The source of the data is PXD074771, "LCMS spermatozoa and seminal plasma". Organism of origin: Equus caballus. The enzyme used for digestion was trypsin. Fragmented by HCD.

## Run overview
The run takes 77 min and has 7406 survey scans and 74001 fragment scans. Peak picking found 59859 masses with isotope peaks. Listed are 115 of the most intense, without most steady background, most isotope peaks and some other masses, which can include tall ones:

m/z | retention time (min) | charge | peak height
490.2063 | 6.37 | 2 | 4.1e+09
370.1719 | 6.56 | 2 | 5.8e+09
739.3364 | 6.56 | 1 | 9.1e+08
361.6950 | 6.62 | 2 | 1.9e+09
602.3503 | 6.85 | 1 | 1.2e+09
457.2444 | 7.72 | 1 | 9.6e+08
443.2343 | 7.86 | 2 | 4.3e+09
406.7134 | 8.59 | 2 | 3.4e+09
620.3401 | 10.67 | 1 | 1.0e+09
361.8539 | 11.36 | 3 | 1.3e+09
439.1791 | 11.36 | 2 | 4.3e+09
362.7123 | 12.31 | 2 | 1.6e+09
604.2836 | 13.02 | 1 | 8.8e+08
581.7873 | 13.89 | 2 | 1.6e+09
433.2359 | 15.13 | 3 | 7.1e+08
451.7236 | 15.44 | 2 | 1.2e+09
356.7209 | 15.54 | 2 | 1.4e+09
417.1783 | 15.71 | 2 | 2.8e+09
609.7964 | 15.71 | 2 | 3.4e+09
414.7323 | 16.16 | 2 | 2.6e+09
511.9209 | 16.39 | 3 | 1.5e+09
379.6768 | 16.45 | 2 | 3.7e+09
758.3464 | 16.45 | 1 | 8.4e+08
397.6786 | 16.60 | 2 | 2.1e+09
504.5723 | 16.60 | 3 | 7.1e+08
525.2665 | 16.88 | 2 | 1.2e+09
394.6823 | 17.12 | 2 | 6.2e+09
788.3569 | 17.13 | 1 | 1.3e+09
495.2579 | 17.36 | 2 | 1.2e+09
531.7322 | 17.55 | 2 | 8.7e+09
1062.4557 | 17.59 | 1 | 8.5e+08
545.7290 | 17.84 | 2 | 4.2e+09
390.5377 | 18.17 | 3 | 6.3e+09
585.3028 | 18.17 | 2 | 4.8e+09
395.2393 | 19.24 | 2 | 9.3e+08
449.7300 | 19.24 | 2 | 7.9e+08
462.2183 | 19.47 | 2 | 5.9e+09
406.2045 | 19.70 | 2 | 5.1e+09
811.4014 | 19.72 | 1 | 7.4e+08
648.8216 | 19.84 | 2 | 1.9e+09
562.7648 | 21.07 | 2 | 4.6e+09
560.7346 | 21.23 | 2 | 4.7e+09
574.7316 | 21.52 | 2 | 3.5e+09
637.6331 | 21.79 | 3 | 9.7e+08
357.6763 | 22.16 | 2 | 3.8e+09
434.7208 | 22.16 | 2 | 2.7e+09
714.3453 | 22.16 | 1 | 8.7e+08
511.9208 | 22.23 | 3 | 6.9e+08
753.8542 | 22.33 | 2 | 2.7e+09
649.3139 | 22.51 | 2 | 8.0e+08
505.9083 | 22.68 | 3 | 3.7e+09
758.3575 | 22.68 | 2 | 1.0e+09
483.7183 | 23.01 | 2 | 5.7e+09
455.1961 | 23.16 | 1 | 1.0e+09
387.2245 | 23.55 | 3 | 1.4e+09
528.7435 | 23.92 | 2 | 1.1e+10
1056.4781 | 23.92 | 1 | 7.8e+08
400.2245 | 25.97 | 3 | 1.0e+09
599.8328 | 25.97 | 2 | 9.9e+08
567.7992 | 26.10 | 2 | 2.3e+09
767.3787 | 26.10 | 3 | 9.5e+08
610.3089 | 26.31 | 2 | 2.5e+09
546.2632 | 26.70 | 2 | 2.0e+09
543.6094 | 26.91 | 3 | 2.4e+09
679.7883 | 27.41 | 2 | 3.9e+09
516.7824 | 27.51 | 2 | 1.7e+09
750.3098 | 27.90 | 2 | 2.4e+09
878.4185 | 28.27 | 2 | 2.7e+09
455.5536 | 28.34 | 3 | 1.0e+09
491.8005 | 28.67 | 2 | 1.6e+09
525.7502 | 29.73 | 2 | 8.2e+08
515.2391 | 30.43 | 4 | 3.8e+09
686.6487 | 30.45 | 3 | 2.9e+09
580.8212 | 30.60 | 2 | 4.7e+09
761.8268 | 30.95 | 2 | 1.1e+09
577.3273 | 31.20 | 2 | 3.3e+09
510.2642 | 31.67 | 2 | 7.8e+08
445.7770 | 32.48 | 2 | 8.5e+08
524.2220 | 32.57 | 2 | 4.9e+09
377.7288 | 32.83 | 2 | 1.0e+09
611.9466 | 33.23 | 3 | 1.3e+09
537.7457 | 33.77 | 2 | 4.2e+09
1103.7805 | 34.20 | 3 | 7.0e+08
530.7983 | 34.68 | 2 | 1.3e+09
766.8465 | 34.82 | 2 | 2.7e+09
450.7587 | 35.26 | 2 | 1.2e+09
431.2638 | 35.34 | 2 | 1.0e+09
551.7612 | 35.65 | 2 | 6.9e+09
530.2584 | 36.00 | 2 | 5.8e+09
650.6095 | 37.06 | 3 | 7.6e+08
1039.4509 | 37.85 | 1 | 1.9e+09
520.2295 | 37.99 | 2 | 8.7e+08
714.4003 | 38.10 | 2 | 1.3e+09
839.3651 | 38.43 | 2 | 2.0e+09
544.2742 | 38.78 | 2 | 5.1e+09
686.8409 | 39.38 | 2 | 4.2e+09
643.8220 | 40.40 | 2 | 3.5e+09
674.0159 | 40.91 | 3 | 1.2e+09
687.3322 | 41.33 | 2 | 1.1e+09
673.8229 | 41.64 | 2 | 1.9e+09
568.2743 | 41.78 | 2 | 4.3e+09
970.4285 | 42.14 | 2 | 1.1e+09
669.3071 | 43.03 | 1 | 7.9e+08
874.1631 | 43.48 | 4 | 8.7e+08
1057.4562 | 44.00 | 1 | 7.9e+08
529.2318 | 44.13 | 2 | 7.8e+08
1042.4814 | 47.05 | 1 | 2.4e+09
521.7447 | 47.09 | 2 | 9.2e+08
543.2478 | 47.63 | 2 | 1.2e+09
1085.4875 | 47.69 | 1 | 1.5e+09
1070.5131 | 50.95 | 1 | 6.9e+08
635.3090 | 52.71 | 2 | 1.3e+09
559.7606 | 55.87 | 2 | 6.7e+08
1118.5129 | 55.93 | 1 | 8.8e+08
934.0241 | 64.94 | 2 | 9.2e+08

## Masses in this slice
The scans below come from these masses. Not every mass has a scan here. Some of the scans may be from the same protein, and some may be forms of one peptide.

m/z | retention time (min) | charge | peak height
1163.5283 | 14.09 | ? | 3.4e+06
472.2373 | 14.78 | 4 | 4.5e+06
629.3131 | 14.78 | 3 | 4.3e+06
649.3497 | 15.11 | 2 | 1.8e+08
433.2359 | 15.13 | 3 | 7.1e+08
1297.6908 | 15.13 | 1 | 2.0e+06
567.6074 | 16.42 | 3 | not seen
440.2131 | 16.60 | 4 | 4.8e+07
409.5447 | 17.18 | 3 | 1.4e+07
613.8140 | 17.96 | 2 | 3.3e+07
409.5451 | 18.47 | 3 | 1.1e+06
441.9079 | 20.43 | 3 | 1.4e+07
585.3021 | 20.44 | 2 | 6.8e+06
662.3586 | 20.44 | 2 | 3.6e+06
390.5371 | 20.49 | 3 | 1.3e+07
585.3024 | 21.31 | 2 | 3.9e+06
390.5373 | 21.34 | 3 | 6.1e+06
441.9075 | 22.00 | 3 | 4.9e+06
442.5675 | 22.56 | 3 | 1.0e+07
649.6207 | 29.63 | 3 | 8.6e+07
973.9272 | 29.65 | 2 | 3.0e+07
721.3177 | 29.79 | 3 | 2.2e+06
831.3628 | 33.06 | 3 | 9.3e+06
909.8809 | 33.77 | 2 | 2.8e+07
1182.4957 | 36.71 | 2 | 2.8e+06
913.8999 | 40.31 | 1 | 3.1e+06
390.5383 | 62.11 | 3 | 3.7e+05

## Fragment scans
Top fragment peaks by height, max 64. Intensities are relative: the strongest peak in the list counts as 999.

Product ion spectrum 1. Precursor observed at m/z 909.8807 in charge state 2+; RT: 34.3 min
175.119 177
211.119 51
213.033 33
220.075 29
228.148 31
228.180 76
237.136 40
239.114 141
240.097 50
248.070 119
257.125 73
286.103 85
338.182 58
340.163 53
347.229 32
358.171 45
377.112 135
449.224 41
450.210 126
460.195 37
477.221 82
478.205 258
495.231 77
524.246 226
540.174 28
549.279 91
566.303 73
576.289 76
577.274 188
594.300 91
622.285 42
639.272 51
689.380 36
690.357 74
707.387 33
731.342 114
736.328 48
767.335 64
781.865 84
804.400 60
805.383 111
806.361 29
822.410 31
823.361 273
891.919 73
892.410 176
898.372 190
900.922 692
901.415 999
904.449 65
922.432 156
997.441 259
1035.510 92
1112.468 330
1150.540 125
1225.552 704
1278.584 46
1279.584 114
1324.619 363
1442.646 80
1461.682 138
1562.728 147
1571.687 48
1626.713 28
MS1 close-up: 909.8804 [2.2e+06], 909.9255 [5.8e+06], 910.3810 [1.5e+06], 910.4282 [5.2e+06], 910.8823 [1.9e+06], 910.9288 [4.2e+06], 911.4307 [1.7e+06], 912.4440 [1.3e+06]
Peak labels:
- 220.08: a2
- 248.07: b2
- 347.23: y3
- 377.11: b3
- 540.17: b4
- 622.29: y5
- 736.33: y6
- 823.36: y7
- 922.43: y8
- 1035.51: y9
- 1150.54: y10
- 1279.58: y11
- 1442.65: y12
- 1571.69: y13
Call: SC(+57.02)EYEDLVSNC(+57.02)DSLK [almost certain, 99%]

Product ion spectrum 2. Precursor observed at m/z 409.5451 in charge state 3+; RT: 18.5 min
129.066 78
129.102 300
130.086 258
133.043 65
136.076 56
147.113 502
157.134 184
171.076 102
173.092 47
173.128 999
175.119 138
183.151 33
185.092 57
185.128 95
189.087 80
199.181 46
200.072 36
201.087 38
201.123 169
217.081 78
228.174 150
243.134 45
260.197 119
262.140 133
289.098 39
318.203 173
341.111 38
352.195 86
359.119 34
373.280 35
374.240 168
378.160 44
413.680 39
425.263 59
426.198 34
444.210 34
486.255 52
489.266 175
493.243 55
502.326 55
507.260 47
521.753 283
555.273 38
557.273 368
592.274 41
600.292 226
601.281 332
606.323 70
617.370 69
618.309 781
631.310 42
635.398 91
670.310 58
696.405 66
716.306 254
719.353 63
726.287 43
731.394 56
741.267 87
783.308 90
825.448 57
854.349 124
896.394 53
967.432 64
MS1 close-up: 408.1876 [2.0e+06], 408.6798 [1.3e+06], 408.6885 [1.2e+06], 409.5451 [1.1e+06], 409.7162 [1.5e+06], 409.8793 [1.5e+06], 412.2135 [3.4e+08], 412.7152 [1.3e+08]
Peak labels:
- 129.10: y1-18
- 130.09: y1-17
- 133.04: immonium C(cam)
- 147.11: y1
- 157.13: a2
- 185.13: b2
- 260.20: y2
- 289.10: int(AGC(+57.02))
- 373.28: y3
- 493.24: y7^2
- 502.33: y4
- 521.75: y8^2
- 557.27: y9^2
- 696.41: y5
- 825.45: y6
- 854.35: b7
- 967.43: b8
Call: IAGC(+57.02)EH(+57.02)ELLK [more likely than not, 75%]

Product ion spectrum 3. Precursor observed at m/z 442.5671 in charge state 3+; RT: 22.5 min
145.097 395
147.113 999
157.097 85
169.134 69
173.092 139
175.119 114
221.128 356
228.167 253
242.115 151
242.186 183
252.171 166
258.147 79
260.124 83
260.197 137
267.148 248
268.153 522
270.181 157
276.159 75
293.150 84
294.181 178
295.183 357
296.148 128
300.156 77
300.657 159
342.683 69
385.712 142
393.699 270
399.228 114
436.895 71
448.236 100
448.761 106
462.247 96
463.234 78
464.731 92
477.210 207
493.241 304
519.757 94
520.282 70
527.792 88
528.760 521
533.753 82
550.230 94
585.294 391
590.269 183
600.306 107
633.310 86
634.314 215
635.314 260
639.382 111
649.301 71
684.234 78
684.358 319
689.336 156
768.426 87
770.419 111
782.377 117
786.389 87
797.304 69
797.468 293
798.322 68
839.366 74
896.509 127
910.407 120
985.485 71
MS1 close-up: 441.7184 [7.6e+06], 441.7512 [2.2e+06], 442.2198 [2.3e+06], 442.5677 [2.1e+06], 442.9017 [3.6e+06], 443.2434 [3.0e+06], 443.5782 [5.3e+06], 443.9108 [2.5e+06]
Peak labels:
- 147.11: y1
- 157.10: b1
- 242.19: a2
- 252.17: b2-18
- 260.20: y2
- 270.18: b2
- 436.90: prec-17^3
- 464.73: y7^2
- 477.21: b8^2
- 493.24: y8^2
- 519.76: y9-18^2
- 528.76: y9^2
- 533.75: b9^2
- 639.38: y5
- 768.43: y6
- 985.49: y8
Call: (+27.99)-KIAGC(+57.02)EHELLK [highly likely, 90%]

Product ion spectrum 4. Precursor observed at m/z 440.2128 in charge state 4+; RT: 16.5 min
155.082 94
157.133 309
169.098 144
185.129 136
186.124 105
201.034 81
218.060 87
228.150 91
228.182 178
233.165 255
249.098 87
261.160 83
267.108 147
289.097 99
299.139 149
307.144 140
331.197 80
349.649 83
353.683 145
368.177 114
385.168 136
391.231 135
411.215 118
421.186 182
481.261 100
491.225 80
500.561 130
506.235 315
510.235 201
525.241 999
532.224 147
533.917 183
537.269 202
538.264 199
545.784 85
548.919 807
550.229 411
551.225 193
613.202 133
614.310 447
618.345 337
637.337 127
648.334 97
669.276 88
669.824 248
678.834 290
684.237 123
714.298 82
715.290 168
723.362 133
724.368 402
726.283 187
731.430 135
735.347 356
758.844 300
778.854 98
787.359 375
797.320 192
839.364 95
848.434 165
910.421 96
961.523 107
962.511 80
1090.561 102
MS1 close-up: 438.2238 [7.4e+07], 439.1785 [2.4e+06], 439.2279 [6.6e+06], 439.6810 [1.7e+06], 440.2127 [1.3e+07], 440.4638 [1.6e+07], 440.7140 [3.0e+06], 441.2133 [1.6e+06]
Peak labels:
- 157.13: a2
- 185.13: b2
- 218.06: int(GC(+57.02))
- 267.11: y4-17^2
- 289.10: int(AGC(+57.02))
- 307.14: y2
- 368.18: y5^2
- 421.19: y3
- 481.26: y7^2
- 506.24: y11^3
- 525.24: y12^3
- 532.22: y4-18
- 537.27: y8-17^2
- 545.78: y8^2
- 548.92: y13^3
- 550.23: y4
- 614.31: y9^2
- 669.82: y10-18^2
- 678.83: y10^2
- 735.35: y5
- 758.84: y11^2
- 778.85: y12-17^2
- 787.36: y12^2
- 797.32: b7
- 848.43: y6
- 961.52: y7
- 1090.56: y8
Call: IAGC(+57.02)EHELLK(+57.02)ENC(+57.02)K [more likely than not, 75%]

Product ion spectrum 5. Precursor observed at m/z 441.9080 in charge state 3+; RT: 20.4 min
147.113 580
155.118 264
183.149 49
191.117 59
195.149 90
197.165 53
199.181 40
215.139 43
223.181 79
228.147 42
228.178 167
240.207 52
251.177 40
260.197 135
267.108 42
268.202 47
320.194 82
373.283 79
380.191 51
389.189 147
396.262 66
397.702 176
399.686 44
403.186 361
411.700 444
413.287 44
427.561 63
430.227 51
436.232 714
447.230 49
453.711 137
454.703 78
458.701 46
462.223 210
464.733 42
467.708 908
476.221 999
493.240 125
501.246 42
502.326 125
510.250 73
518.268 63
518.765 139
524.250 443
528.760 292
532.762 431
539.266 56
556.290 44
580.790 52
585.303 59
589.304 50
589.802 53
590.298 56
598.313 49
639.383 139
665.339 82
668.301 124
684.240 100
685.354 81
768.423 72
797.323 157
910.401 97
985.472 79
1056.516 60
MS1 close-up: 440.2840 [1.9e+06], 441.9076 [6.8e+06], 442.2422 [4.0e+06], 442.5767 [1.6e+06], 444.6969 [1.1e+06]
Against scan 3, the neutral mass is about 1.98 Da lighter. The peaks in common include scan 3's y1, y2, y5, y6, y7^2, y8, y8^2 and y9^2. Moved by the same mass, divided by the ion's charge: that scan's b1 to 155.12, b2 to 268.20, b8^2 to 476.22, b9^2 to 532.76.
Peak labels:
- 147.11: y1
- 155.12: b1
- 240.21: a2
- 251.18: b2-17
- 260.20: y2
- 267.11: int(EH)
- 268.20: b2
- 320.19: y5^2
- 373.28: y3
- 380.19: int(HEL)
- 396.26: b4
- 403.19: b7-17^2
- 411.70: b7^2
- 436.23: prec-17^3
- 464.73: y7^2
- 467.71: b8-17^2
- 476.22: b8^2
- 493.24: y8^2
- 502.33: y4
- 524.25: b9-17^2
- 528.76: y9^2
- 532.76: b9^2
- 539.27: b5-17
- 556.29: b5
- 580.79: b10-17^2
- 585.30: y10^2
- 589.30: b10^2
- 589.80: b10^2 isotope
- 639.38: y5
- 668.30: b6-17
- 768.42: y6
- 985.47: y8
- 1056.52: y9
Call: (+26.02)-KIAGC(+57.02)EHELLK [highly likely, 90%]

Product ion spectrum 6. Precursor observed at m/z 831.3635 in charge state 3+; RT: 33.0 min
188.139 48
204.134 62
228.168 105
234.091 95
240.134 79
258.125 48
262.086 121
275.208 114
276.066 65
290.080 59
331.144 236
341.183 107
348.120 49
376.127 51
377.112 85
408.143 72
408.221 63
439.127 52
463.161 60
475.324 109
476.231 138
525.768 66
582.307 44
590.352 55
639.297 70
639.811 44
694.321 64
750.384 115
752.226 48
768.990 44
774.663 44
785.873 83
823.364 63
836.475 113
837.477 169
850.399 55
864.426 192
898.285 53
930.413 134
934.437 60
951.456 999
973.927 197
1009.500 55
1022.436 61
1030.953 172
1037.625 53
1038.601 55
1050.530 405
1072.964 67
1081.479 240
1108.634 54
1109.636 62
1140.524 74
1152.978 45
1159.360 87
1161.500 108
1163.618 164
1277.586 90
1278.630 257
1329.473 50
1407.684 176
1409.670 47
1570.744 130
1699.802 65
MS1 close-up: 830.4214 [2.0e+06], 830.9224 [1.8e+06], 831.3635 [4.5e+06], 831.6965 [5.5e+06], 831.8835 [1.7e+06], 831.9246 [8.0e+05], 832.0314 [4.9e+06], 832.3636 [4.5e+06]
Peak labels:
- 234.09: int(C(+57.02)T-28)
- 262.09: int(C(+57.02)T)
- 275.21: y2
- 276.07: int(C(+57.02)D)
- 290.08: int(C(+57.02)E)
- 331.14: b3
- 376.13: int(C(+57.02)TN)
- 377.11: int(SC(+57.02)E)
- 408.14: int(YED)
- 463.16: int(C(+57.02)TNS)
- 475.32: y4
- 476.23: y8^2
- 525.77: y9^2
- 582.31: y10^2
- 590.35: y5
- 750.38: y6
- 774.66: y19^3
- 785.87: y13^2
- 850.40: y14^2
- 864.43: y7
- 930.41: y15^2
- 934.44: y8-17
- 951.46: y8
- 973.93: y16^2
- 1022.44: y17-17^2
- 1030.95: y17^2
- 1050.53: y9
- 1072.96: y18-17^2
- 1081.48: y18^2
- 1152.98: y19-17^2
- 1161.50: y19^2
- 1163.62: y10
- 1278.63: y11
- 1329.47: b11
- 1407.68: y12
- 1570.74: y13
- 1699.80: y14
Call: GLC(+57.02)TNSC(+57.02)EYEDLVSNC(+57.02)DSLKK [almost certain, 99%]

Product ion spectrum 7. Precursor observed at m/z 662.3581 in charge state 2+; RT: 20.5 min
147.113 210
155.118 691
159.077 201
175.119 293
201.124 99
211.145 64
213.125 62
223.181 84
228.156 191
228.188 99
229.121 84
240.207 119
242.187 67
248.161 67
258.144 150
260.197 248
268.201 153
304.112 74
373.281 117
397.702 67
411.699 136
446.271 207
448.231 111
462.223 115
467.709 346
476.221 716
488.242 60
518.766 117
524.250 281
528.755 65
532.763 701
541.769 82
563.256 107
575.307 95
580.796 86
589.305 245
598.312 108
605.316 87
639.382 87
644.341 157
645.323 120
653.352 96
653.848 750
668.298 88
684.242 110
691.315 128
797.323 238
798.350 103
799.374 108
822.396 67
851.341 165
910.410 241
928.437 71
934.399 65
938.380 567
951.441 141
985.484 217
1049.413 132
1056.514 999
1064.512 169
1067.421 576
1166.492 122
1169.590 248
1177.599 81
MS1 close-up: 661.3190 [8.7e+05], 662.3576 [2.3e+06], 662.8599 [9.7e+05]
The same neutral mass as scan 5, at another charge and at about the same time. The peaks in common include scan 5's b10^2, y1, y2, y3, y5, y8, y9 and y9^2.
Peak labels:
- 147.11: y1
- 155.12: b1
- 240.21: a2
- 242.19: y2-18
- 260.20: y2
- 268.20: b2
- 373.28: y3
- 411.70: b7^2
- 467.71: b8-17^2
- 476.22: b8^2
- 524.25: b9-17^2
- 528.76: y9^2
- 532.76: b9^2
- 580.80: b10-17^2
- 589.31: b10^2
- 639.38: y5
- 653.35: prec-18^2
- 653.85: prec-17^2
- 822.40: b7
- 934.40: b8-17
- 951.44: b8
- 985.48: y8
- 1056.51: y9
- 1064.51: b9
- 1169.59: y10
- 1177.60: b10
Call: (+26.02)-KIAGC(+57.02)EHELLK [highly likely, 90%]

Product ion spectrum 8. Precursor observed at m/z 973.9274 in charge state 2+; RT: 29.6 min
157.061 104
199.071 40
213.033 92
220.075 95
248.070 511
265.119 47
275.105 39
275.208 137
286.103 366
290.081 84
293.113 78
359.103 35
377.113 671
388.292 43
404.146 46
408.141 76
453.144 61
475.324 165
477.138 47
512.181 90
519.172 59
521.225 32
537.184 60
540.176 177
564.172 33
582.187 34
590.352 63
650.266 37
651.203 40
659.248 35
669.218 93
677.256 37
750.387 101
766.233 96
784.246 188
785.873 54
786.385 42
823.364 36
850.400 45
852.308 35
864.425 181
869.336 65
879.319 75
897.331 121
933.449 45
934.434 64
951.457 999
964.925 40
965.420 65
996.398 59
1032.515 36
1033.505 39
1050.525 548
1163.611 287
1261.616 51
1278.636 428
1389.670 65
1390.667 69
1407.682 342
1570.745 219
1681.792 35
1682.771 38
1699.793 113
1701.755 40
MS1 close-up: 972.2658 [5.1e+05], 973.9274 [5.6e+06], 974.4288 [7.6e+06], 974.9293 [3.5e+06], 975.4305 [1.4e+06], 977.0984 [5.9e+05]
Compared with scan 1, this peptide measures about 128.09 Da heavier. Shared peaks include that scan's b2, b3 and b4. Shifted by that mass: that scan's y3 to 475.32 (y4 here), y5 to 750.39 (y6 here), y6 to 864.43 (y7 here), y7 to 951.46 (y8 here), y8 to 1050.53 (y9 here).
Peak labels:
- 220.08: a2
- 248.07: b2
- 265.12: int(EY-28)
- 275.11: int(EY-18)
- 275.21: y2
- 290.08: int(C(+57.02)E)
- 293.11: int(EY)
- 359.10: b3-18
- 377.11: b3
- 388.29: y3
- 408.14: int(YED)
- 453.14: int(C(+57.02)EY)
- 475.32: y4
- 477.14: int(SNC(+57.02)D)
- 512.18: a4
- 521.23: int(YEDL)
- 537.18: int(EYED)
- 540.18: b4
- 582.19: int(C(+57.02)EYE)
- 590.35: y5
- 651.20: b5-18
- 669.22: b5
- 750.39: y6
- 766.23: b6-18
- 784.25: b6
- 785.87: y13^2
- 850.40: y14^2
- 864.43: y7
- 869.34: a7
- 879.32: b7-18
- 897.33: b7
- 933.45: y8-18
- 934.43: y8-17
- 951.46: y8
- 964.93: prec-18^2
- 965.42: prec-17^2
- 996.40: b8
- 1032.52: y9-18
- 1033.51: y9-17
- 1050.53: y9
- 1163.61: y10
- 1261.62: y11-17
- 1278.64: y11
- 1389.67: y12-18
- 1390.67: y12-18 isotope
- 1407.68: y12
- 1570.75: y13
- 1682.77: y14-17
- 1699.79: y14
Call: SC(+57.02)EYEDLVSNC(+57.02)DSLKK [almost certain, 99%]

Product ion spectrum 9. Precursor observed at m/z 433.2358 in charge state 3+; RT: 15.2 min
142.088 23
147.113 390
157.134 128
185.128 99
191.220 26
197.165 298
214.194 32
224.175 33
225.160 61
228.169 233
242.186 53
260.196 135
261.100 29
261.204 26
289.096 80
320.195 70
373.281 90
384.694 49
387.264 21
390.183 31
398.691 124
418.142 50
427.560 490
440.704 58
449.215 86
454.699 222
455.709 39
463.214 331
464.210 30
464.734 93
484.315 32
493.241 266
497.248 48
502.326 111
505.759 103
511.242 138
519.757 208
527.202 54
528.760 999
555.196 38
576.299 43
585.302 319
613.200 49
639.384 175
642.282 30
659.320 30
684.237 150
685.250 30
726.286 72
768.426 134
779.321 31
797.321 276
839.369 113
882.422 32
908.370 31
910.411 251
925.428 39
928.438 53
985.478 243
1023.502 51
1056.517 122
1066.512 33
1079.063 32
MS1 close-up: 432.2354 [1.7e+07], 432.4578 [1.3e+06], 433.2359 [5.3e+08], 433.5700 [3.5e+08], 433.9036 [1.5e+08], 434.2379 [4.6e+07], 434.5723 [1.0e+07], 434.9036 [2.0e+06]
Against scan 7, this peptide measures about 26.02 Da lighter. Recurring here: scan 7's y1, y2, y3, y5, y8, y9 and y9^2. Shifted by that mass, divided by the ion's charge: that scan's b2 to 242.19, b7^2 to 398.69, b8 to 925.43, b8^2 to 463.21, b9^2 to 519.76.
Peak labels:
- 147.11: y1
- 157.13: int(IA-28)
- 185.13: int(IA)
- 214.19: a2
- 224.18: b2-18
- 225.16: b2-17
- 242.19: b2
- 260.20: y2
- 289.10: int(AGC(+57.02))
- 320.20: y5^2
- 373.28: y3
- 390.18: b7-17^2
- 398.69: b7^2
- 418.14: int(AGC(+57.02)E)
- 427.56: prec-17^3
- 454.70: b8-17^2
- 463.21: b8^2
- 464.73: y7^2
- 484.32: y4-18
- 493.24: y8^2
- 502.33: y4
- 511.24: b9-17^2
- 519.76: b9^2
- 528.76: y9^2
- 576.30: b10^2
- 585.30: y10^2
- 639.38: y5
- 659.32: b6
- 768.43: y6
- 925.43: b8
- 985.48: y8
- 1056.52: y9
Call: KIAGC(+57.02)EHELLK [almost certain, 99%]

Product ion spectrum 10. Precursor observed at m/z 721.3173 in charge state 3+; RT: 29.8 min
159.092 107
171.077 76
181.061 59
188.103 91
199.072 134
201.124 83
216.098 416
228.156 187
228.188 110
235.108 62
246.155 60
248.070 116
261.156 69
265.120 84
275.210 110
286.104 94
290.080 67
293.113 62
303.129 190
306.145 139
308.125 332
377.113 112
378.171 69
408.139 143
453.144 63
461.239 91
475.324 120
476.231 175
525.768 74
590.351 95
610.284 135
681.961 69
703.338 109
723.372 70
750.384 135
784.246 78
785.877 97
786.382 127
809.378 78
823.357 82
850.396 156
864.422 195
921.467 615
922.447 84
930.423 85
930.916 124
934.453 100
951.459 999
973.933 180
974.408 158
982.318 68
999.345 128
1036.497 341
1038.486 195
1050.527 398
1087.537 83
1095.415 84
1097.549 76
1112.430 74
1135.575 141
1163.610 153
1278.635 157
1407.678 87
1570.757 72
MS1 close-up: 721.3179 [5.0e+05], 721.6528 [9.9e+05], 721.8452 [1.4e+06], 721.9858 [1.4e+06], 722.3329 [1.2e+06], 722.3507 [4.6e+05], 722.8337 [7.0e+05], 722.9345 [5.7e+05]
Against scan 8, the neutral mass is about 215.09 Da heavier. Shared peaks include scan 8's y8, y9, y10, y11, y12, y13, y13^2 and y14^2. Moved by the same mass: scan 8's b6 to 999.35 (b8 here), b7 to 1112.43 (b9 here).
Peak labels:
- 188.10: a2
- 199.07: b2-17
- 201.12: int(SL)
- 216.10: b2
- 248.07: int(SC(+57.02))
- 265.12: int(EY-28)
- 275.21: y2
- 286.10: b3-17
- 290.08: int(C(+57.02)E)
- 293.11: int(EY)
- 303.13: b3
- 377.11: int(SC(+57.02)E)
- 408.14: int(YED)
- 453.14: int(C(+57.02)EY)
- 475.32: y4
- 476.23: y8^2
- 525.77: y9^2
- 590.35: y5
- 750.38: y6
- 785.88: y13^2
- 786.38: y13^2 isotope
- 850.40: y14^2
- 864.42: y7
- 930.42: y15^2
- 930.92: y15^2 isotope
- 951.46: y8
- 973.93: y16^2
- 982.32: b8-17
- 999.35: b8
- 1050.53: y9
- 1112.43: b9
- 1163.61: y10
- 1278.64: y11
- 1407.68: y12
- 1570.76: y13
Call: TNSC(+57.02)EYEDLVSNC(+57.02)DSLKK [almost certain, 99%]

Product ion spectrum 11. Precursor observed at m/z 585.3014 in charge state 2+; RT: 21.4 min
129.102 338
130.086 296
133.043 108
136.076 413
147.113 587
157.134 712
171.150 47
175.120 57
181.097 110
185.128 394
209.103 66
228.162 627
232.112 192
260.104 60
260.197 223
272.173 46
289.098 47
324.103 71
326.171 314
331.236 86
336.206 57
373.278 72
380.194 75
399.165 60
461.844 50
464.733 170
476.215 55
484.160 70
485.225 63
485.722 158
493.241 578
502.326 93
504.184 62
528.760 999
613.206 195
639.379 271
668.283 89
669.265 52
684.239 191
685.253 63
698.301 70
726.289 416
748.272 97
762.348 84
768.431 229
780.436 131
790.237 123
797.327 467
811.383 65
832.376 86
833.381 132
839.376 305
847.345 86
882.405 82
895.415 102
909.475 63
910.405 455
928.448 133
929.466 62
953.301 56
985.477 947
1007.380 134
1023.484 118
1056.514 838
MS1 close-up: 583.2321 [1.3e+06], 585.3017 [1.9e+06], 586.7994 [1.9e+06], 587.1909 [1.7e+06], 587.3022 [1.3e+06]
Relative to scan 9, this peptide measures about 128.10 Da lighter. Recurring here: that scan's y4, y5, y6, y7^2, y8, y8^2, y9 and y9^2. Moved by the same mass, divided by the ion's charge: scan 9's b8 to 797.33 (b7 here), b8^2 to 399.17 (b7^2 here).
Peak labels:
- 129.10: y1-18
- 130.09: y1-17
- 133.04: immonium C(cam)
- 147.11: y1
- 157.13: a2
- 185.13: b2
- 260.20: y2
- 289.10: int(AGC(+57.02))
- 373.28: y3
- 380.19: int(HEL)
- 399.17: b7^2
- 464.73: y7^2
- 484.16: int(GC(+57.02)EH)
- 493.24: y8^2
- 502.33: y4
- 528.76: y9^2
- 639.38: y5
- 668.28: b6
- 768.43: y6
- 797.33: b7
- 910.41: b8
- 928.45: y7
- 985.48: y8
- 1023.48: b9
- 1056.51: y9
Call: IAGC(+57.02)EHELLK [almost certain, 99%]

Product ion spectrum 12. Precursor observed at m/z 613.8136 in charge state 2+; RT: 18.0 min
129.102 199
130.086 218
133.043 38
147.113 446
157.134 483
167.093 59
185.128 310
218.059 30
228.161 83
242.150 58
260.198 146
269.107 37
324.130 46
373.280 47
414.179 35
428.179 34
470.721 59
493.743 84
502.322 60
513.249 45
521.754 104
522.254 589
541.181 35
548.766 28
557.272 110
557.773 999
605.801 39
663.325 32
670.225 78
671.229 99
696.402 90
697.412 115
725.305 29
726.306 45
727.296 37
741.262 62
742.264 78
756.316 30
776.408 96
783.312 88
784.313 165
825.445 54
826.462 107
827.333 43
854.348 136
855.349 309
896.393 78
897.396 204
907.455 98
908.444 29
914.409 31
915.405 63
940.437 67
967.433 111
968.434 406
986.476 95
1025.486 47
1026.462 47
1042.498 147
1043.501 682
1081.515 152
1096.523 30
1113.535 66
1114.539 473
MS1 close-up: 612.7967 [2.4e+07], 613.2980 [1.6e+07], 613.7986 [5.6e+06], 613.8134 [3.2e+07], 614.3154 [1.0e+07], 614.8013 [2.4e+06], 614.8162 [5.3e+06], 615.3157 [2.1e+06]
Relative to scan 11, the neutral mass is about 57.02 Da heavier. Shared peaks include scan 11's b2, y1, y2, y3 and y4. Moved by the same mass: that scan's b6 to 725.31, b7 to 854.35, b8 to 967.43, y5 to 696.40, y6 to 825.45.
Peak labels:
- 129.10: y1-18
- 130.09: y1-17
- 133.04: immonium C(cam)
- 147.11: y1
- 157.13: a2
- 185.13: b2
- 242.15: b3
- 260.20: y2
- 373.28: y3
- 502.32: y4
- 521.75: y8^2
- 541.18: int(GC(+57.02)EH(+57.02))
- 557.27: y9^2
- 696.40: y5
- 725.31: b6
- 825.45: y6
- 854.35: b7
- 967.43: b8
- 1042.50: y8
- 1113.54: y9
Call: IAGC(+57.02)EH(+57.02)ELLK [more likely than not, 75%]

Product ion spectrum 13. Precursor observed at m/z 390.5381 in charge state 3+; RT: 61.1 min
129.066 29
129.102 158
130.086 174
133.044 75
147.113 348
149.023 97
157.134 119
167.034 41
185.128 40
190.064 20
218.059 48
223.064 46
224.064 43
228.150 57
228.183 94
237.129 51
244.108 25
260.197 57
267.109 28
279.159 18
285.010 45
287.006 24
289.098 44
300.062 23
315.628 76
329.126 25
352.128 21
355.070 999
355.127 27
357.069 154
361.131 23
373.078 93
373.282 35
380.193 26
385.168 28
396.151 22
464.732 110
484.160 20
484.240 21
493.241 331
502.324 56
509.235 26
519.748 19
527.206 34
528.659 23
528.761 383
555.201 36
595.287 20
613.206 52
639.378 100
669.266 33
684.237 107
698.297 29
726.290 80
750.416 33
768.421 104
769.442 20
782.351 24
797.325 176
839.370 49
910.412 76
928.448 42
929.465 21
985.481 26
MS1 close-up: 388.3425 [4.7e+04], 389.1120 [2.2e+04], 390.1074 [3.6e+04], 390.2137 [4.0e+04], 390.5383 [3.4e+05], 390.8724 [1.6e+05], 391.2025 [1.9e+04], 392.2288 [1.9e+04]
Same neutral mass as scan 11, at another charge, but 40 min later. The peaks in common include that scan's y4, y5, y6, y7, y7^2, y8, y8^2 and y9^2.
Peak labels:
- 129.07: int(AG)
- 129.10: y1-18
- 130.09: y1-17
- 133.04: immonium C(cam)
- 147.11: y1
- 157.13: a2
- 185.13: b2
- 190.06: int(GC(+57.02)-28)
- 218.06: int(GC(+57.02))
- 260.20: y2
- 267.11: int(EH)
- 289.10: int(AGC(+57.02))
- 373.28: y3
- 380.19: int(HEL)
- 396.15: int(EHE)
- 464.73: y7^2
- 484.16: int(GC(+57.02)EH)
- 484.24: y8-18^2
- 493.24: y8^2
- 502.32: y4
- 509.24: int(EHEL)
- 528.76: y9^2
- 639.38: y5
- 750.42: y6-18
- 768.42: y6
- 797.33: b7
- 910.41: b8
- 928.45: y7
- 985.48: y8
Call: IAGC(+57.02)EHELLK [almost certain, 99%]

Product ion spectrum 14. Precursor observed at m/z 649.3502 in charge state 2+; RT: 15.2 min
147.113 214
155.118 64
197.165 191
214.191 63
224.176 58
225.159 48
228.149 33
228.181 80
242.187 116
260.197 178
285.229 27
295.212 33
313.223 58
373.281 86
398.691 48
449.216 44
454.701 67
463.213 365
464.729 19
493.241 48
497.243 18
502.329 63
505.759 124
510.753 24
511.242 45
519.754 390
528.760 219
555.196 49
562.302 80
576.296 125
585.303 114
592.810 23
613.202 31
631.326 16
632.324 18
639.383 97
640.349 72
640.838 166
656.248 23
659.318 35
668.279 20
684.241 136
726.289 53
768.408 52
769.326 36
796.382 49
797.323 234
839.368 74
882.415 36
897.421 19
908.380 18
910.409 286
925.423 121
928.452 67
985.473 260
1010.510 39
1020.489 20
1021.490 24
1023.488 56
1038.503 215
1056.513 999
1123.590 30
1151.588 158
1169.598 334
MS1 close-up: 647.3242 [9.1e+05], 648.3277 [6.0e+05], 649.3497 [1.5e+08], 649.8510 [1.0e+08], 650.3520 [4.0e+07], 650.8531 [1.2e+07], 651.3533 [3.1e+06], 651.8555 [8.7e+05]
The same neutral mass as scan 9, in a different charge state and at about the same time. Recurring here: scan 9's y3, y5, y7^2, y8, y8^2, y9, y9^2 and y10^2.
Peak labels:
- 147.11: y1
- 214.19: a2
- 224.18: b2-18
- 225.16: b2-17
- 242.19: b2
- 260.20: y2
- 285.23: a3
- 295.21: b3-18
- 313.22: b3
- 373.28: y3
- 398.69: b7^2
- 454.70: b8-17^2
- 463.21: b8^2
- 464.73: y7^2
- 493.24: y8^2
- 510.75: b9-18^2
- 511.24: b9-17^2
- 519.75: b9^2
- 528.76: y9^2
- 576.30: b10^2
- 585.30: y10^2
- 631.33: a6
- 639.38: y5
- 640.35: prec-18^2
- 640.84: prec-17^2
- 659.32: b6
- 796.38: b7
- 897.42: a8
- 925.42: b8
- 928.45: y7
- 985.47: y8
- 1010.51: a9
- 1020.49: b9-18
- 1021.49: b9-18 isotope
- 1038.50: b9
- 1056.51: y9
- 1123.59: a10
- 1151.59: b10
- 1169.60: y10
Call: KIAGC(+57.02)EHELLK [almost certain, 99%]

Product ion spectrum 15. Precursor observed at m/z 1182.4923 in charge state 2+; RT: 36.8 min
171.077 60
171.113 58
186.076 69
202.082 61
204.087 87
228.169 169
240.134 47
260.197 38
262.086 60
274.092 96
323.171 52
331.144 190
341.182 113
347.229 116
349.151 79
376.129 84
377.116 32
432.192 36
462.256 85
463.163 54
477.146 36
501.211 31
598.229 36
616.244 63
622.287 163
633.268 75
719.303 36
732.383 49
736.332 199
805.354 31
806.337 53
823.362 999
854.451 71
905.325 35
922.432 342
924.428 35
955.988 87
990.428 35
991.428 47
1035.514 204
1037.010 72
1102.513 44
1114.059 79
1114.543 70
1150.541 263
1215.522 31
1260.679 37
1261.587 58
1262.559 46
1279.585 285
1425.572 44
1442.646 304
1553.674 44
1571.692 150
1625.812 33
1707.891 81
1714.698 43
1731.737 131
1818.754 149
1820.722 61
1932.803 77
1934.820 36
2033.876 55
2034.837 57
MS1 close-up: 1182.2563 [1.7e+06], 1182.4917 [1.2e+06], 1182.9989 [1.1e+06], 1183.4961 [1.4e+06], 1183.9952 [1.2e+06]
Compared with scan 6, this peptide measures about 128.10 Da lighter. Shared peaks include that scan's b3. Moved by the same mass: that scan's y4 to 347.23 (y3 here), y5 to 462.26 (y4 here), y6 to 622.29 (y5 here), y7 to 736.33 (y6 here), y8 to 823.36 (y7 here).
Peak labels:
- 171.11: b2
- 202.08: int(NS)
- 260.20: y2
- 262.09: int(C(+57.02)T)
- 331.14: b3
- 347.23: y3
- 376.13: int(C(+57.02)TN)
- 432.19: b4
- 462.26: y4
- 463.16: int(C(+57.02)TNS)
- 616.24: b6-17
- 622.29: y5
- 633.27: b6
- 719.30: y6-17
- 736.33: y6
- 805.35: y7-18
- 806.34: y7-17
- 823.36: y7
- 922.43: y8
- 1035.51: y9
- 1150.54: y10
- 1262.56: y11-17
- 1279.59: y11
- 1442.65: y12
- 1553.67: y13-18
- 1571.69: y13
- 1714.70: y14-17
- 1731.74: y14
- 1818.75: y15
- 1932.80: y16
Call: GLC(+57.02)TNSC(+57.02)EYEDLVSNC(+57.02)DSLK [almost certain, 99%]

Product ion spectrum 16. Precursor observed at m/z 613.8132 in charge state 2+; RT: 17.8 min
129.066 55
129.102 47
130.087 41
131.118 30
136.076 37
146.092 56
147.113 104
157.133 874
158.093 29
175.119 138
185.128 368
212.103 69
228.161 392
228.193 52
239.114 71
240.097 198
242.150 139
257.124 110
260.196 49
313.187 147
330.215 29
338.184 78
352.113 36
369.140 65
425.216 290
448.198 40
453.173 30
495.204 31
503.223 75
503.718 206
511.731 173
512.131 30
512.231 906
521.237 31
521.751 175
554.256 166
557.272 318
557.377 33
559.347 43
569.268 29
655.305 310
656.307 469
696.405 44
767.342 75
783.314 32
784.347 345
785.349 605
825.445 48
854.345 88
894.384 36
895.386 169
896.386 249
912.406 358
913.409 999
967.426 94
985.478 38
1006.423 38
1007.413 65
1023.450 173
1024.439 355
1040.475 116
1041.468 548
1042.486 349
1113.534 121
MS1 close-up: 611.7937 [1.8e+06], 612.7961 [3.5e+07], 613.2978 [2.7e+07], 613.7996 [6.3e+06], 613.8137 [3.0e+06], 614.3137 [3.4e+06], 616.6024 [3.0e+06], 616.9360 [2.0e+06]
Compared with scan 13, the neutral mass is about 57.02 Da heavier. The peaks in common include that scan's b2, y1 and y2. Shifted by that mass: that scan's b7 to 854.35, b8 to 967.43, y4 to 559.35, y5 to 696.41, y6 to 825.45.
Peak labels:
- 129.10: y1-18
- 130.09: y1-17
- 147.11: y1
- 157.13: a2
- 185.13: b2
- 242.15: b3
- 260.20: y2
- 453.17: int(EHE(+57.02))
- 521.75: y8^2
- 557.27: y9^2
- 559.35: y4
- 696.41: y5
- 825.45: y6
- 854.35: b7
- 967.43: b8
- 985.48: y7
- 1042.49: y8
- 1113.53: y9
Call: IAGC(+57.02)EHE(+57.02)LLK [more likely than not, 65%]; IAGC(+57.02)EH(+57.02)ELLK [less likely, 10%]
The doubt is over which residue is modified.

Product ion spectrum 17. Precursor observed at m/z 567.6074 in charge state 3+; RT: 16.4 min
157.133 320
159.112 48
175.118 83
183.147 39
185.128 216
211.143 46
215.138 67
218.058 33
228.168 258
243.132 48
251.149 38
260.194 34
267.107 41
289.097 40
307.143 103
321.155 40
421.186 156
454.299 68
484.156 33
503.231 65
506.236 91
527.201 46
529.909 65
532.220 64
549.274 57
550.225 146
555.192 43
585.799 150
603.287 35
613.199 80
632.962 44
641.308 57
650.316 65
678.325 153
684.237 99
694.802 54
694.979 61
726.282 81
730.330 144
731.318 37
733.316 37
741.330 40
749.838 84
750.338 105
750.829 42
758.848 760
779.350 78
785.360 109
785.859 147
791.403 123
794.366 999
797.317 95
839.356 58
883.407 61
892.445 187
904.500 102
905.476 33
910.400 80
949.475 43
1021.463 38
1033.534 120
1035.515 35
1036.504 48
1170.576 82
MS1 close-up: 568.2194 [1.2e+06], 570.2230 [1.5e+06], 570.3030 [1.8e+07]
Compared with scan 13, the neutral mass is about 531.21 Da heavier. Shared peaks include scan 13's b2, b7 and b8. Shifted by that mass: scan 13's y1 to 678.33 (y5 here), y2 to 791.40 (y6 here), y3 to 904.50 (y7 here), y4 to 1033.53 (y8 here), y5 to 1170.58 (y9 here).
Peak labels:
- 157.13: a2
- 185.13: b2
- 215.14: int(EL-28)
- 218.06: int(GC(+57.02))
- 243.13: int(EL)
- 267.11: y4-17^2
- 289.10: int(AGC(+57.02))
- 307.14: y2
- 421.19: y3
- 506.24: y12^3
- 529.91: y13^3
- 532.22: y4-18
- 550.23: y4
- 585.80: y9^2
- 641.31: y10-18^2
- 650.32: y10^2
- 678.33: y5
- 730.33: y11^2
- 749.84: y12-18^2
- 750.34: y12-17^2
- 758.85: y12^2
- 785.36: y13-18^2
- 785.86: y13-17^2
- 791.40: y6
- 794.37: y13^2
- 797.32: b7
- 904.50: y7
- 910.40: b8
- 1033.53: y8
- 1170.58: y9
Call: IAGC(+57.02)EHELLKENC(+57.02)K [almost certain, 99%]

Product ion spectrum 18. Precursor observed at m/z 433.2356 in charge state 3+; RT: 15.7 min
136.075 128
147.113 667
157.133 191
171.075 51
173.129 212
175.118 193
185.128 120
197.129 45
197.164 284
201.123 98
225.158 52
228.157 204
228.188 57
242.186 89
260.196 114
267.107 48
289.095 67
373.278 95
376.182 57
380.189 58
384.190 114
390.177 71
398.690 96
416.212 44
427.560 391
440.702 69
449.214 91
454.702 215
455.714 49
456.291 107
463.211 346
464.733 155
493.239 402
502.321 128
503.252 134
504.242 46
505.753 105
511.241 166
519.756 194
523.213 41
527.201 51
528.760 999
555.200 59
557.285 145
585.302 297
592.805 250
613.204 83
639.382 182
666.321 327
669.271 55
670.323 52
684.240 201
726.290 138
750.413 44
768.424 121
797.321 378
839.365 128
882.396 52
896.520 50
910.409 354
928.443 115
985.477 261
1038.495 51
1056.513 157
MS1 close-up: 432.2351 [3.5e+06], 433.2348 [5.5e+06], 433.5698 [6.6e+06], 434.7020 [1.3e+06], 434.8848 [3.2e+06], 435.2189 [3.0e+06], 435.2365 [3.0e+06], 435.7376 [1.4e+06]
The same precursor as scan 9. The peaks in common include scan 9's y5, y6, y7^2, y8, y8^2, y9, y9^2 and y10^2.
Peak labels:
- 147.11: y1
- 157.13: int(IA-28)
- 185.13: int(IA)
- 225.16: b2-17
- 242.19: b2
- 260.20: y2
- 267.11: int(EH)
- 289.10: int(AGC(+57.02))
- 373.28: y3
- 380.19: int(HEL)
- 390.18: b7-17^2
- 398.69: b7^2
- 427.56: prec-17^3
- 454.70: b8-17^2
- 463.21: b8^2
- 464.73: y7^2
- 493.24: y8^2
- 502.32: y4
- 511.24: b9-17^2
- 519.76: b9^2
- 528.76: y9^2
- 585.30: y10^2
- 639.38: y5
- 750.41: y6-18
- 768.42: y6
- 928.44: y7
- 985.48: y8
- 1038.50: b9
- 1056.51: y9
Call: KIAGC(+57.02)EHELLK [almost certain, 99%]

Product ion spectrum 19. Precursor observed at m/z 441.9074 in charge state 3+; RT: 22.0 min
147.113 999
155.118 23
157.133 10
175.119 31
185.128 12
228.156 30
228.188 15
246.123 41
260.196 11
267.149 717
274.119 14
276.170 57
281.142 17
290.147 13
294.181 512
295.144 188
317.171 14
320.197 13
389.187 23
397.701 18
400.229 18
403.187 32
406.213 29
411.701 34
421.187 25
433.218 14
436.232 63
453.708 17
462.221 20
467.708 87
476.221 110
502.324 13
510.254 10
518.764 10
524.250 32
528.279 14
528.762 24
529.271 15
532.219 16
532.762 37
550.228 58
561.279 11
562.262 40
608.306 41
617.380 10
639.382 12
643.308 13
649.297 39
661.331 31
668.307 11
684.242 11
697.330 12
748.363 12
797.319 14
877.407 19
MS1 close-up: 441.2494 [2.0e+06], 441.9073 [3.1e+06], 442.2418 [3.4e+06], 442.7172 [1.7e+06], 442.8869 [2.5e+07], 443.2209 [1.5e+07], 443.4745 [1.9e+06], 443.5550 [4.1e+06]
The same neutral mass as scan 7, at another charge, but 2 min later. The peaks in common include scan 7's b1, b7^2, b8^2, b9^2, y1, y2, y5 and y9^2.
Peak labels:
- 147.11: y1
- 155.12: b1
- 157.13: int(IA-28)
- 185.13: int(IA)
- 260.20: y2
- 320.20: y5^2
- 403.19: b7-17^2
- 411.70: b7^2
- 436.23: prec-17^3
- 467.71: b8-17^2
- 476.22: b8^2
- 502.32: y4
- 524.25: b9-17^2
- 528.76: y9^2
- 532.76: b9^2
- 639.38: y5
- 668.31: b6-17
Call: (+26.02)-KIAGC(+57.02)EHELLK [highly likely, 85%]

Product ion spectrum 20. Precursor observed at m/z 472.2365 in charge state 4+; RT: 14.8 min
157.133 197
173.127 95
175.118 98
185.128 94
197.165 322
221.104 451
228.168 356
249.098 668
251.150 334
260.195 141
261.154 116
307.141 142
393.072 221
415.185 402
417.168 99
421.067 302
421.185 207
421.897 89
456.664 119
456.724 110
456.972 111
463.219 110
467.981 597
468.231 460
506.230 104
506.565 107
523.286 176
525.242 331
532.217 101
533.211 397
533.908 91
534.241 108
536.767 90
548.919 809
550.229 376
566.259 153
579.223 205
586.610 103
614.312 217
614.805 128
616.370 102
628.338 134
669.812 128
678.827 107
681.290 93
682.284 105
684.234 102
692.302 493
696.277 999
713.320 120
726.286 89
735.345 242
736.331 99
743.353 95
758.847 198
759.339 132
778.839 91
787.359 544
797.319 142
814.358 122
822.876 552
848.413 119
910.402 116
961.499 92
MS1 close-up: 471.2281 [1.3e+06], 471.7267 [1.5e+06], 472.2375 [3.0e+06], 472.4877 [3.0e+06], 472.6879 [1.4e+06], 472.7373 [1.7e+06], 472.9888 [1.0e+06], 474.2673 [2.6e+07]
Relative to scan 17, this peptide measures about 185.12 Da heavier. Shared peaks include scan 17's y2, y3 and y4. Moved by the same mass, divided by the ion's charge: scan 17's y11^2 to 822.88 (y13^2 here).
Peak labels:
- 307.14: y2
- 421.19: y3
- 463.22: b8^2
- 467.98: prec-17^4
- 468.23: prec-17^4 isotope
- 506.23: y11^3
- 506.57: y11^3 isotope
- 525.24: y12^3
- 532.22: y4-18
- 536.77: y8-18^2
- 548.92: y13^3
- 550.23: y4
- 586.61: y14^3
- 614.31: y9^2
- 678.83: y10^2
- 735.35: y5
- 758.85: y11^2
- 778.84: y12-17^2
- 787.36: y12^2
- 814.36: y13-17^2
- 822.88: y13^2
- 961.50: y7
Call: KIAGC(+57.02)EHELLK(+57.02)ENC(+57.02)K [highly likely, 90%]

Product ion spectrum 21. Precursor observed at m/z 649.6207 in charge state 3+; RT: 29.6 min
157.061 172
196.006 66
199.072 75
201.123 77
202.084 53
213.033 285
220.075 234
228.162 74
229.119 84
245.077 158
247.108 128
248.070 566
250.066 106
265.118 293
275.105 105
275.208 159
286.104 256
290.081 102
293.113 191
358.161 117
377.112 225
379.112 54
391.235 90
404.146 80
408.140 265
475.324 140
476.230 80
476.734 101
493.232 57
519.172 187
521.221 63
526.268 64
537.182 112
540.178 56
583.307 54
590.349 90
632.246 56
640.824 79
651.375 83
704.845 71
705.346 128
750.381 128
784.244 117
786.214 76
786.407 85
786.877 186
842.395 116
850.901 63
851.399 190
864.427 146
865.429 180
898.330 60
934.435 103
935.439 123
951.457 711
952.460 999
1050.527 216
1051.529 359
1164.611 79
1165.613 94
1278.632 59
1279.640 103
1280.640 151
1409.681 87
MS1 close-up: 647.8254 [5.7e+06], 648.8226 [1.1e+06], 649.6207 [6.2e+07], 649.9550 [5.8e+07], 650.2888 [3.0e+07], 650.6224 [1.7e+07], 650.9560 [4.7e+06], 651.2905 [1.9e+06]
The same neutral mass as scan 8, at another charge and at about the same time. The peaks in common include scan 8's y2, y4, y5, y6, y7, y8, y9 and y11.
Peak labels:
- 220.08: a2
- 248.07: b2
- 275.21: y2
- 358.16: int(EDL)
- 377.11: b3
- 408.14: int(YED)
- 475.32: y4
- 476.23: y8^2
- 521.22: int(YEDL)
- 537.18: int(EYED)
- 540.18: b4
- 590.35: y5
- 750.38: y6
- 784.24: b6
- 864.43: y7
- 934.44: y8-17
- 935.44: y8-17 isotope
- 951.46: y8
- 1050.53: y9
- 1278.63: y11
Call: SC(+57.02)EYEDLVSNC(+57.02)DSLKK [almost certain, 99%]

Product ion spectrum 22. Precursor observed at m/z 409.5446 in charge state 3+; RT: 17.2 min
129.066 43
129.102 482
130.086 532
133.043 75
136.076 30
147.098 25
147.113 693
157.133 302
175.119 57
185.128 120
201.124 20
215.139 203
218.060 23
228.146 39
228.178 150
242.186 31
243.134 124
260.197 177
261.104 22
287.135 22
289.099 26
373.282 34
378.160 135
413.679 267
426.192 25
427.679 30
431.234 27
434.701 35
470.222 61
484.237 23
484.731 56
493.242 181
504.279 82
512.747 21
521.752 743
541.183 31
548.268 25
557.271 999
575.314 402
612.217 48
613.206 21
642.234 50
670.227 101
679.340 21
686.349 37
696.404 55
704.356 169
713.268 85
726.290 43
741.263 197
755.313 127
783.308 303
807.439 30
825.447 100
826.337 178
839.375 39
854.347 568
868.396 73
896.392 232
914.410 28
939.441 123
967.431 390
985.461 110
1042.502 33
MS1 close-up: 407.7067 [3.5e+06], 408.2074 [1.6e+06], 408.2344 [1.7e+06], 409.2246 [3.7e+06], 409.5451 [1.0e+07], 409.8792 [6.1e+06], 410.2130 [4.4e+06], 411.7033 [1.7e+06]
Relative to scan 13, this peptide measures about 57.02 Da heavier. The peaks in common include scan 13's b2, y1, y2 and y3. Shifted by that mass, divided by the ion's charge: that scan's b7 to 854.35, b8 to 967.43, y5 to 696.40, y6 to 825.45, y7^2 to 493.24.
Peak labels:
- 129.07: int(AG)
- 129.10: y1-18
- 130.09: y1-17
- 133.04: immonium C(cam)
- 147.11: y1
- 157.13: a2
- 185.13: b2
- 215.14: int(EL-28)
- 218.06: int(GC(+57.02))
- 242.19: y2-18
- 243.13: int(EL)
- 260.20: y2
- 289.10: int(AGC(+57.02))
- 373.28: y3
- 427.68: b7^2
- 484.24: y7-18^2
- 484.73: y7-17^2
- 493.24: y7^2
- 512.75: y8-18^2
- 521.75: y8^2
- 541.18: int(GC(+57.02)EH(+57.02))
- 548.27: y9-18^2
- 557.27: y9^2
- 613.21: int(C(+57.02)EH(+57.02)E)
- 696.40: y5
- 807.44: y6-18
- 825.45: y6
- 854.35: b7
- 939.44: a8
- 967.43: b8
- 1042.50: y8
Call: IAGC(+57.02)EH(+57.02)ELLK [about even, 55%]; IAGC(+57.02)EHE(+57.02)LLK [less likely, 20%]
The doubt is over which residue is modified.

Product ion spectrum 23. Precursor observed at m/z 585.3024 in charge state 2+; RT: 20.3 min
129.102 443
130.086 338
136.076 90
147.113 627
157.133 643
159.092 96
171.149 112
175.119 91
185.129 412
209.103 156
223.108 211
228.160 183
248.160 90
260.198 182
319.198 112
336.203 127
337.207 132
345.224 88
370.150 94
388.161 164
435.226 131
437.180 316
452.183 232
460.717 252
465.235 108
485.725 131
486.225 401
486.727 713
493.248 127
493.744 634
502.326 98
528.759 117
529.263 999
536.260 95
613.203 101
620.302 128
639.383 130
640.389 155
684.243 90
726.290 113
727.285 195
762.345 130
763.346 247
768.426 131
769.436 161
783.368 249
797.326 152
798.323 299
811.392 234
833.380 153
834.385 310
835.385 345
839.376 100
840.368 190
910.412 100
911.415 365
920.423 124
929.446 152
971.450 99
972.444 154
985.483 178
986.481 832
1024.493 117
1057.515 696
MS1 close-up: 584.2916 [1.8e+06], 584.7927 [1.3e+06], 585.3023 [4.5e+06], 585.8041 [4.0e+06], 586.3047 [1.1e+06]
The same precursor as scan 11. Shared peaks include scan 11's y1, y2, y4, y5, y6, y8, y8^2 and y9^2.
Peak labels:
- 129.10: y1-18
- 130.09: y1-17
- 147.11: y1
- 157.13: a2
- 185.13: b2
- 260.20: y2
- 493.25: y8^2
- 502.33: y4
- 528.76: y9^2
- 639.38: y5
- 768.43: y6
- 797.33: b7
- 910.41: b8
- 985.48: y8
Call: IAGC(+57.02)EHELLK [almost certain, 99%]

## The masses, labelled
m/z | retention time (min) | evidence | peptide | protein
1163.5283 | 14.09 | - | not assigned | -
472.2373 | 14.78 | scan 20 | KIAGC(+57.02)EHELLK(+57.02)ENC(+57.02)K | CRISP3
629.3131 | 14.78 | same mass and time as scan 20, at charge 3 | KIAGC(+57.02)EHELLK(+57.02)ENC(+57.02)K | CRISP3
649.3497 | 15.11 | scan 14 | KIAGC(+57.02)EHELLK | CRISP3
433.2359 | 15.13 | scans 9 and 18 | KIAGC(+57.02)EHELLK | CRISP3
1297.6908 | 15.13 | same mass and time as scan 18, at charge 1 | KIAGC(+57.02)EHELLK | CRISP3
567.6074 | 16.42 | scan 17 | IAGC(+57.02)EHELLKENC(+57.02)K | CRISP3
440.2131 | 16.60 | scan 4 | IAGC(+57.02)EHELLK(+57.02)ENC(+57.02)K (uncertain) | CRISP3, if the peptide is right
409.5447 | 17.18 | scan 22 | IAGC(+57.02)EH(+57.02)ELLK (uncertain) | CRISP3, if the peptide is right
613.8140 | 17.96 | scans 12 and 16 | IAGC(+57.02)EH(+57.02)ELLK (uncertain) | CRISP3, if the peptide is right
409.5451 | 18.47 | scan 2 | IAGC(+57.02)EH(+57.02)ELLK (uncertain) | CRISP3, if the peptide is right
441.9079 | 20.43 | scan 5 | (+26.02)-KIAGC(+57.02)EHELLK | CRISP3
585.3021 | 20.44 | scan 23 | IAGC(+57.02)EHELLK | CRISP3
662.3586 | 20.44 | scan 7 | (+26.02)-KIAGC(+57.02)EHELLK | CRISP3
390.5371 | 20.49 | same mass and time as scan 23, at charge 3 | IAGC(+57.02)EHELLK | CRISP3
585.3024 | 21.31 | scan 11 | IAGC(+57.02)EHELLK | CRISP3
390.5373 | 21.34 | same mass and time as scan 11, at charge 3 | IAGC(+57.02)EHELLK | CRISP3
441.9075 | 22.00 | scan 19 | (+26.02)-KIAGC(+57.02)EHELLK | CRISP3
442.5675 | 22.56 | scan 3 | (+27.99)-KIAGC(+57.02)EHELLK | CRISP3
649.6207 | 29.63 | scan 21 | SC(+57.02)EYEDLVSNC(+57.02)DSLKK | CRISP3
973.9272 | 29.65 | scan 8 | SC(+57.02)EYEDLVSNC(+57.02)DSLKK | CRISP3
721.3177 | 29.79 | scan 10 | TNSC(+57.02)EYEDLVSNC(+57.02)DSLKK | CRISP3
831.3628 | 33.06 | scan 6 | GLC(+57.02)TNSC(+57.02)EYEDLVSNC(+57.02)DSLKK | CRISP3
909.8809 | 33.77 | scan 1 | SC(+57.02)EYEDLVSNC(+57.02)DSLK | CRISP3
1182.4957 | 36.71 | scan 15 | GLC(+57.02)TNSC(+57.02)EYEDLVSNC(+57.02)DSLK | CRISP3
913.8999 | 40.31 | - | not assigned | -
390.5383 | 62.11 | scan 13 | IAGC(+57.02)EHELLK | CRISP3

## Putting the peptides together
- Scans 1, 3, 5, 6, 7, 8, 9, 10, 11, 13, 14, 15, 17, 18, 19, 20, 21 and 23: 9 peptides of Cysteine-rich secretory protein 3 (CRISP3, O19010). These scans cover residues 201-235 of its 245 residues. Scans 2, 4, 12, 16 and 22 may belong here too.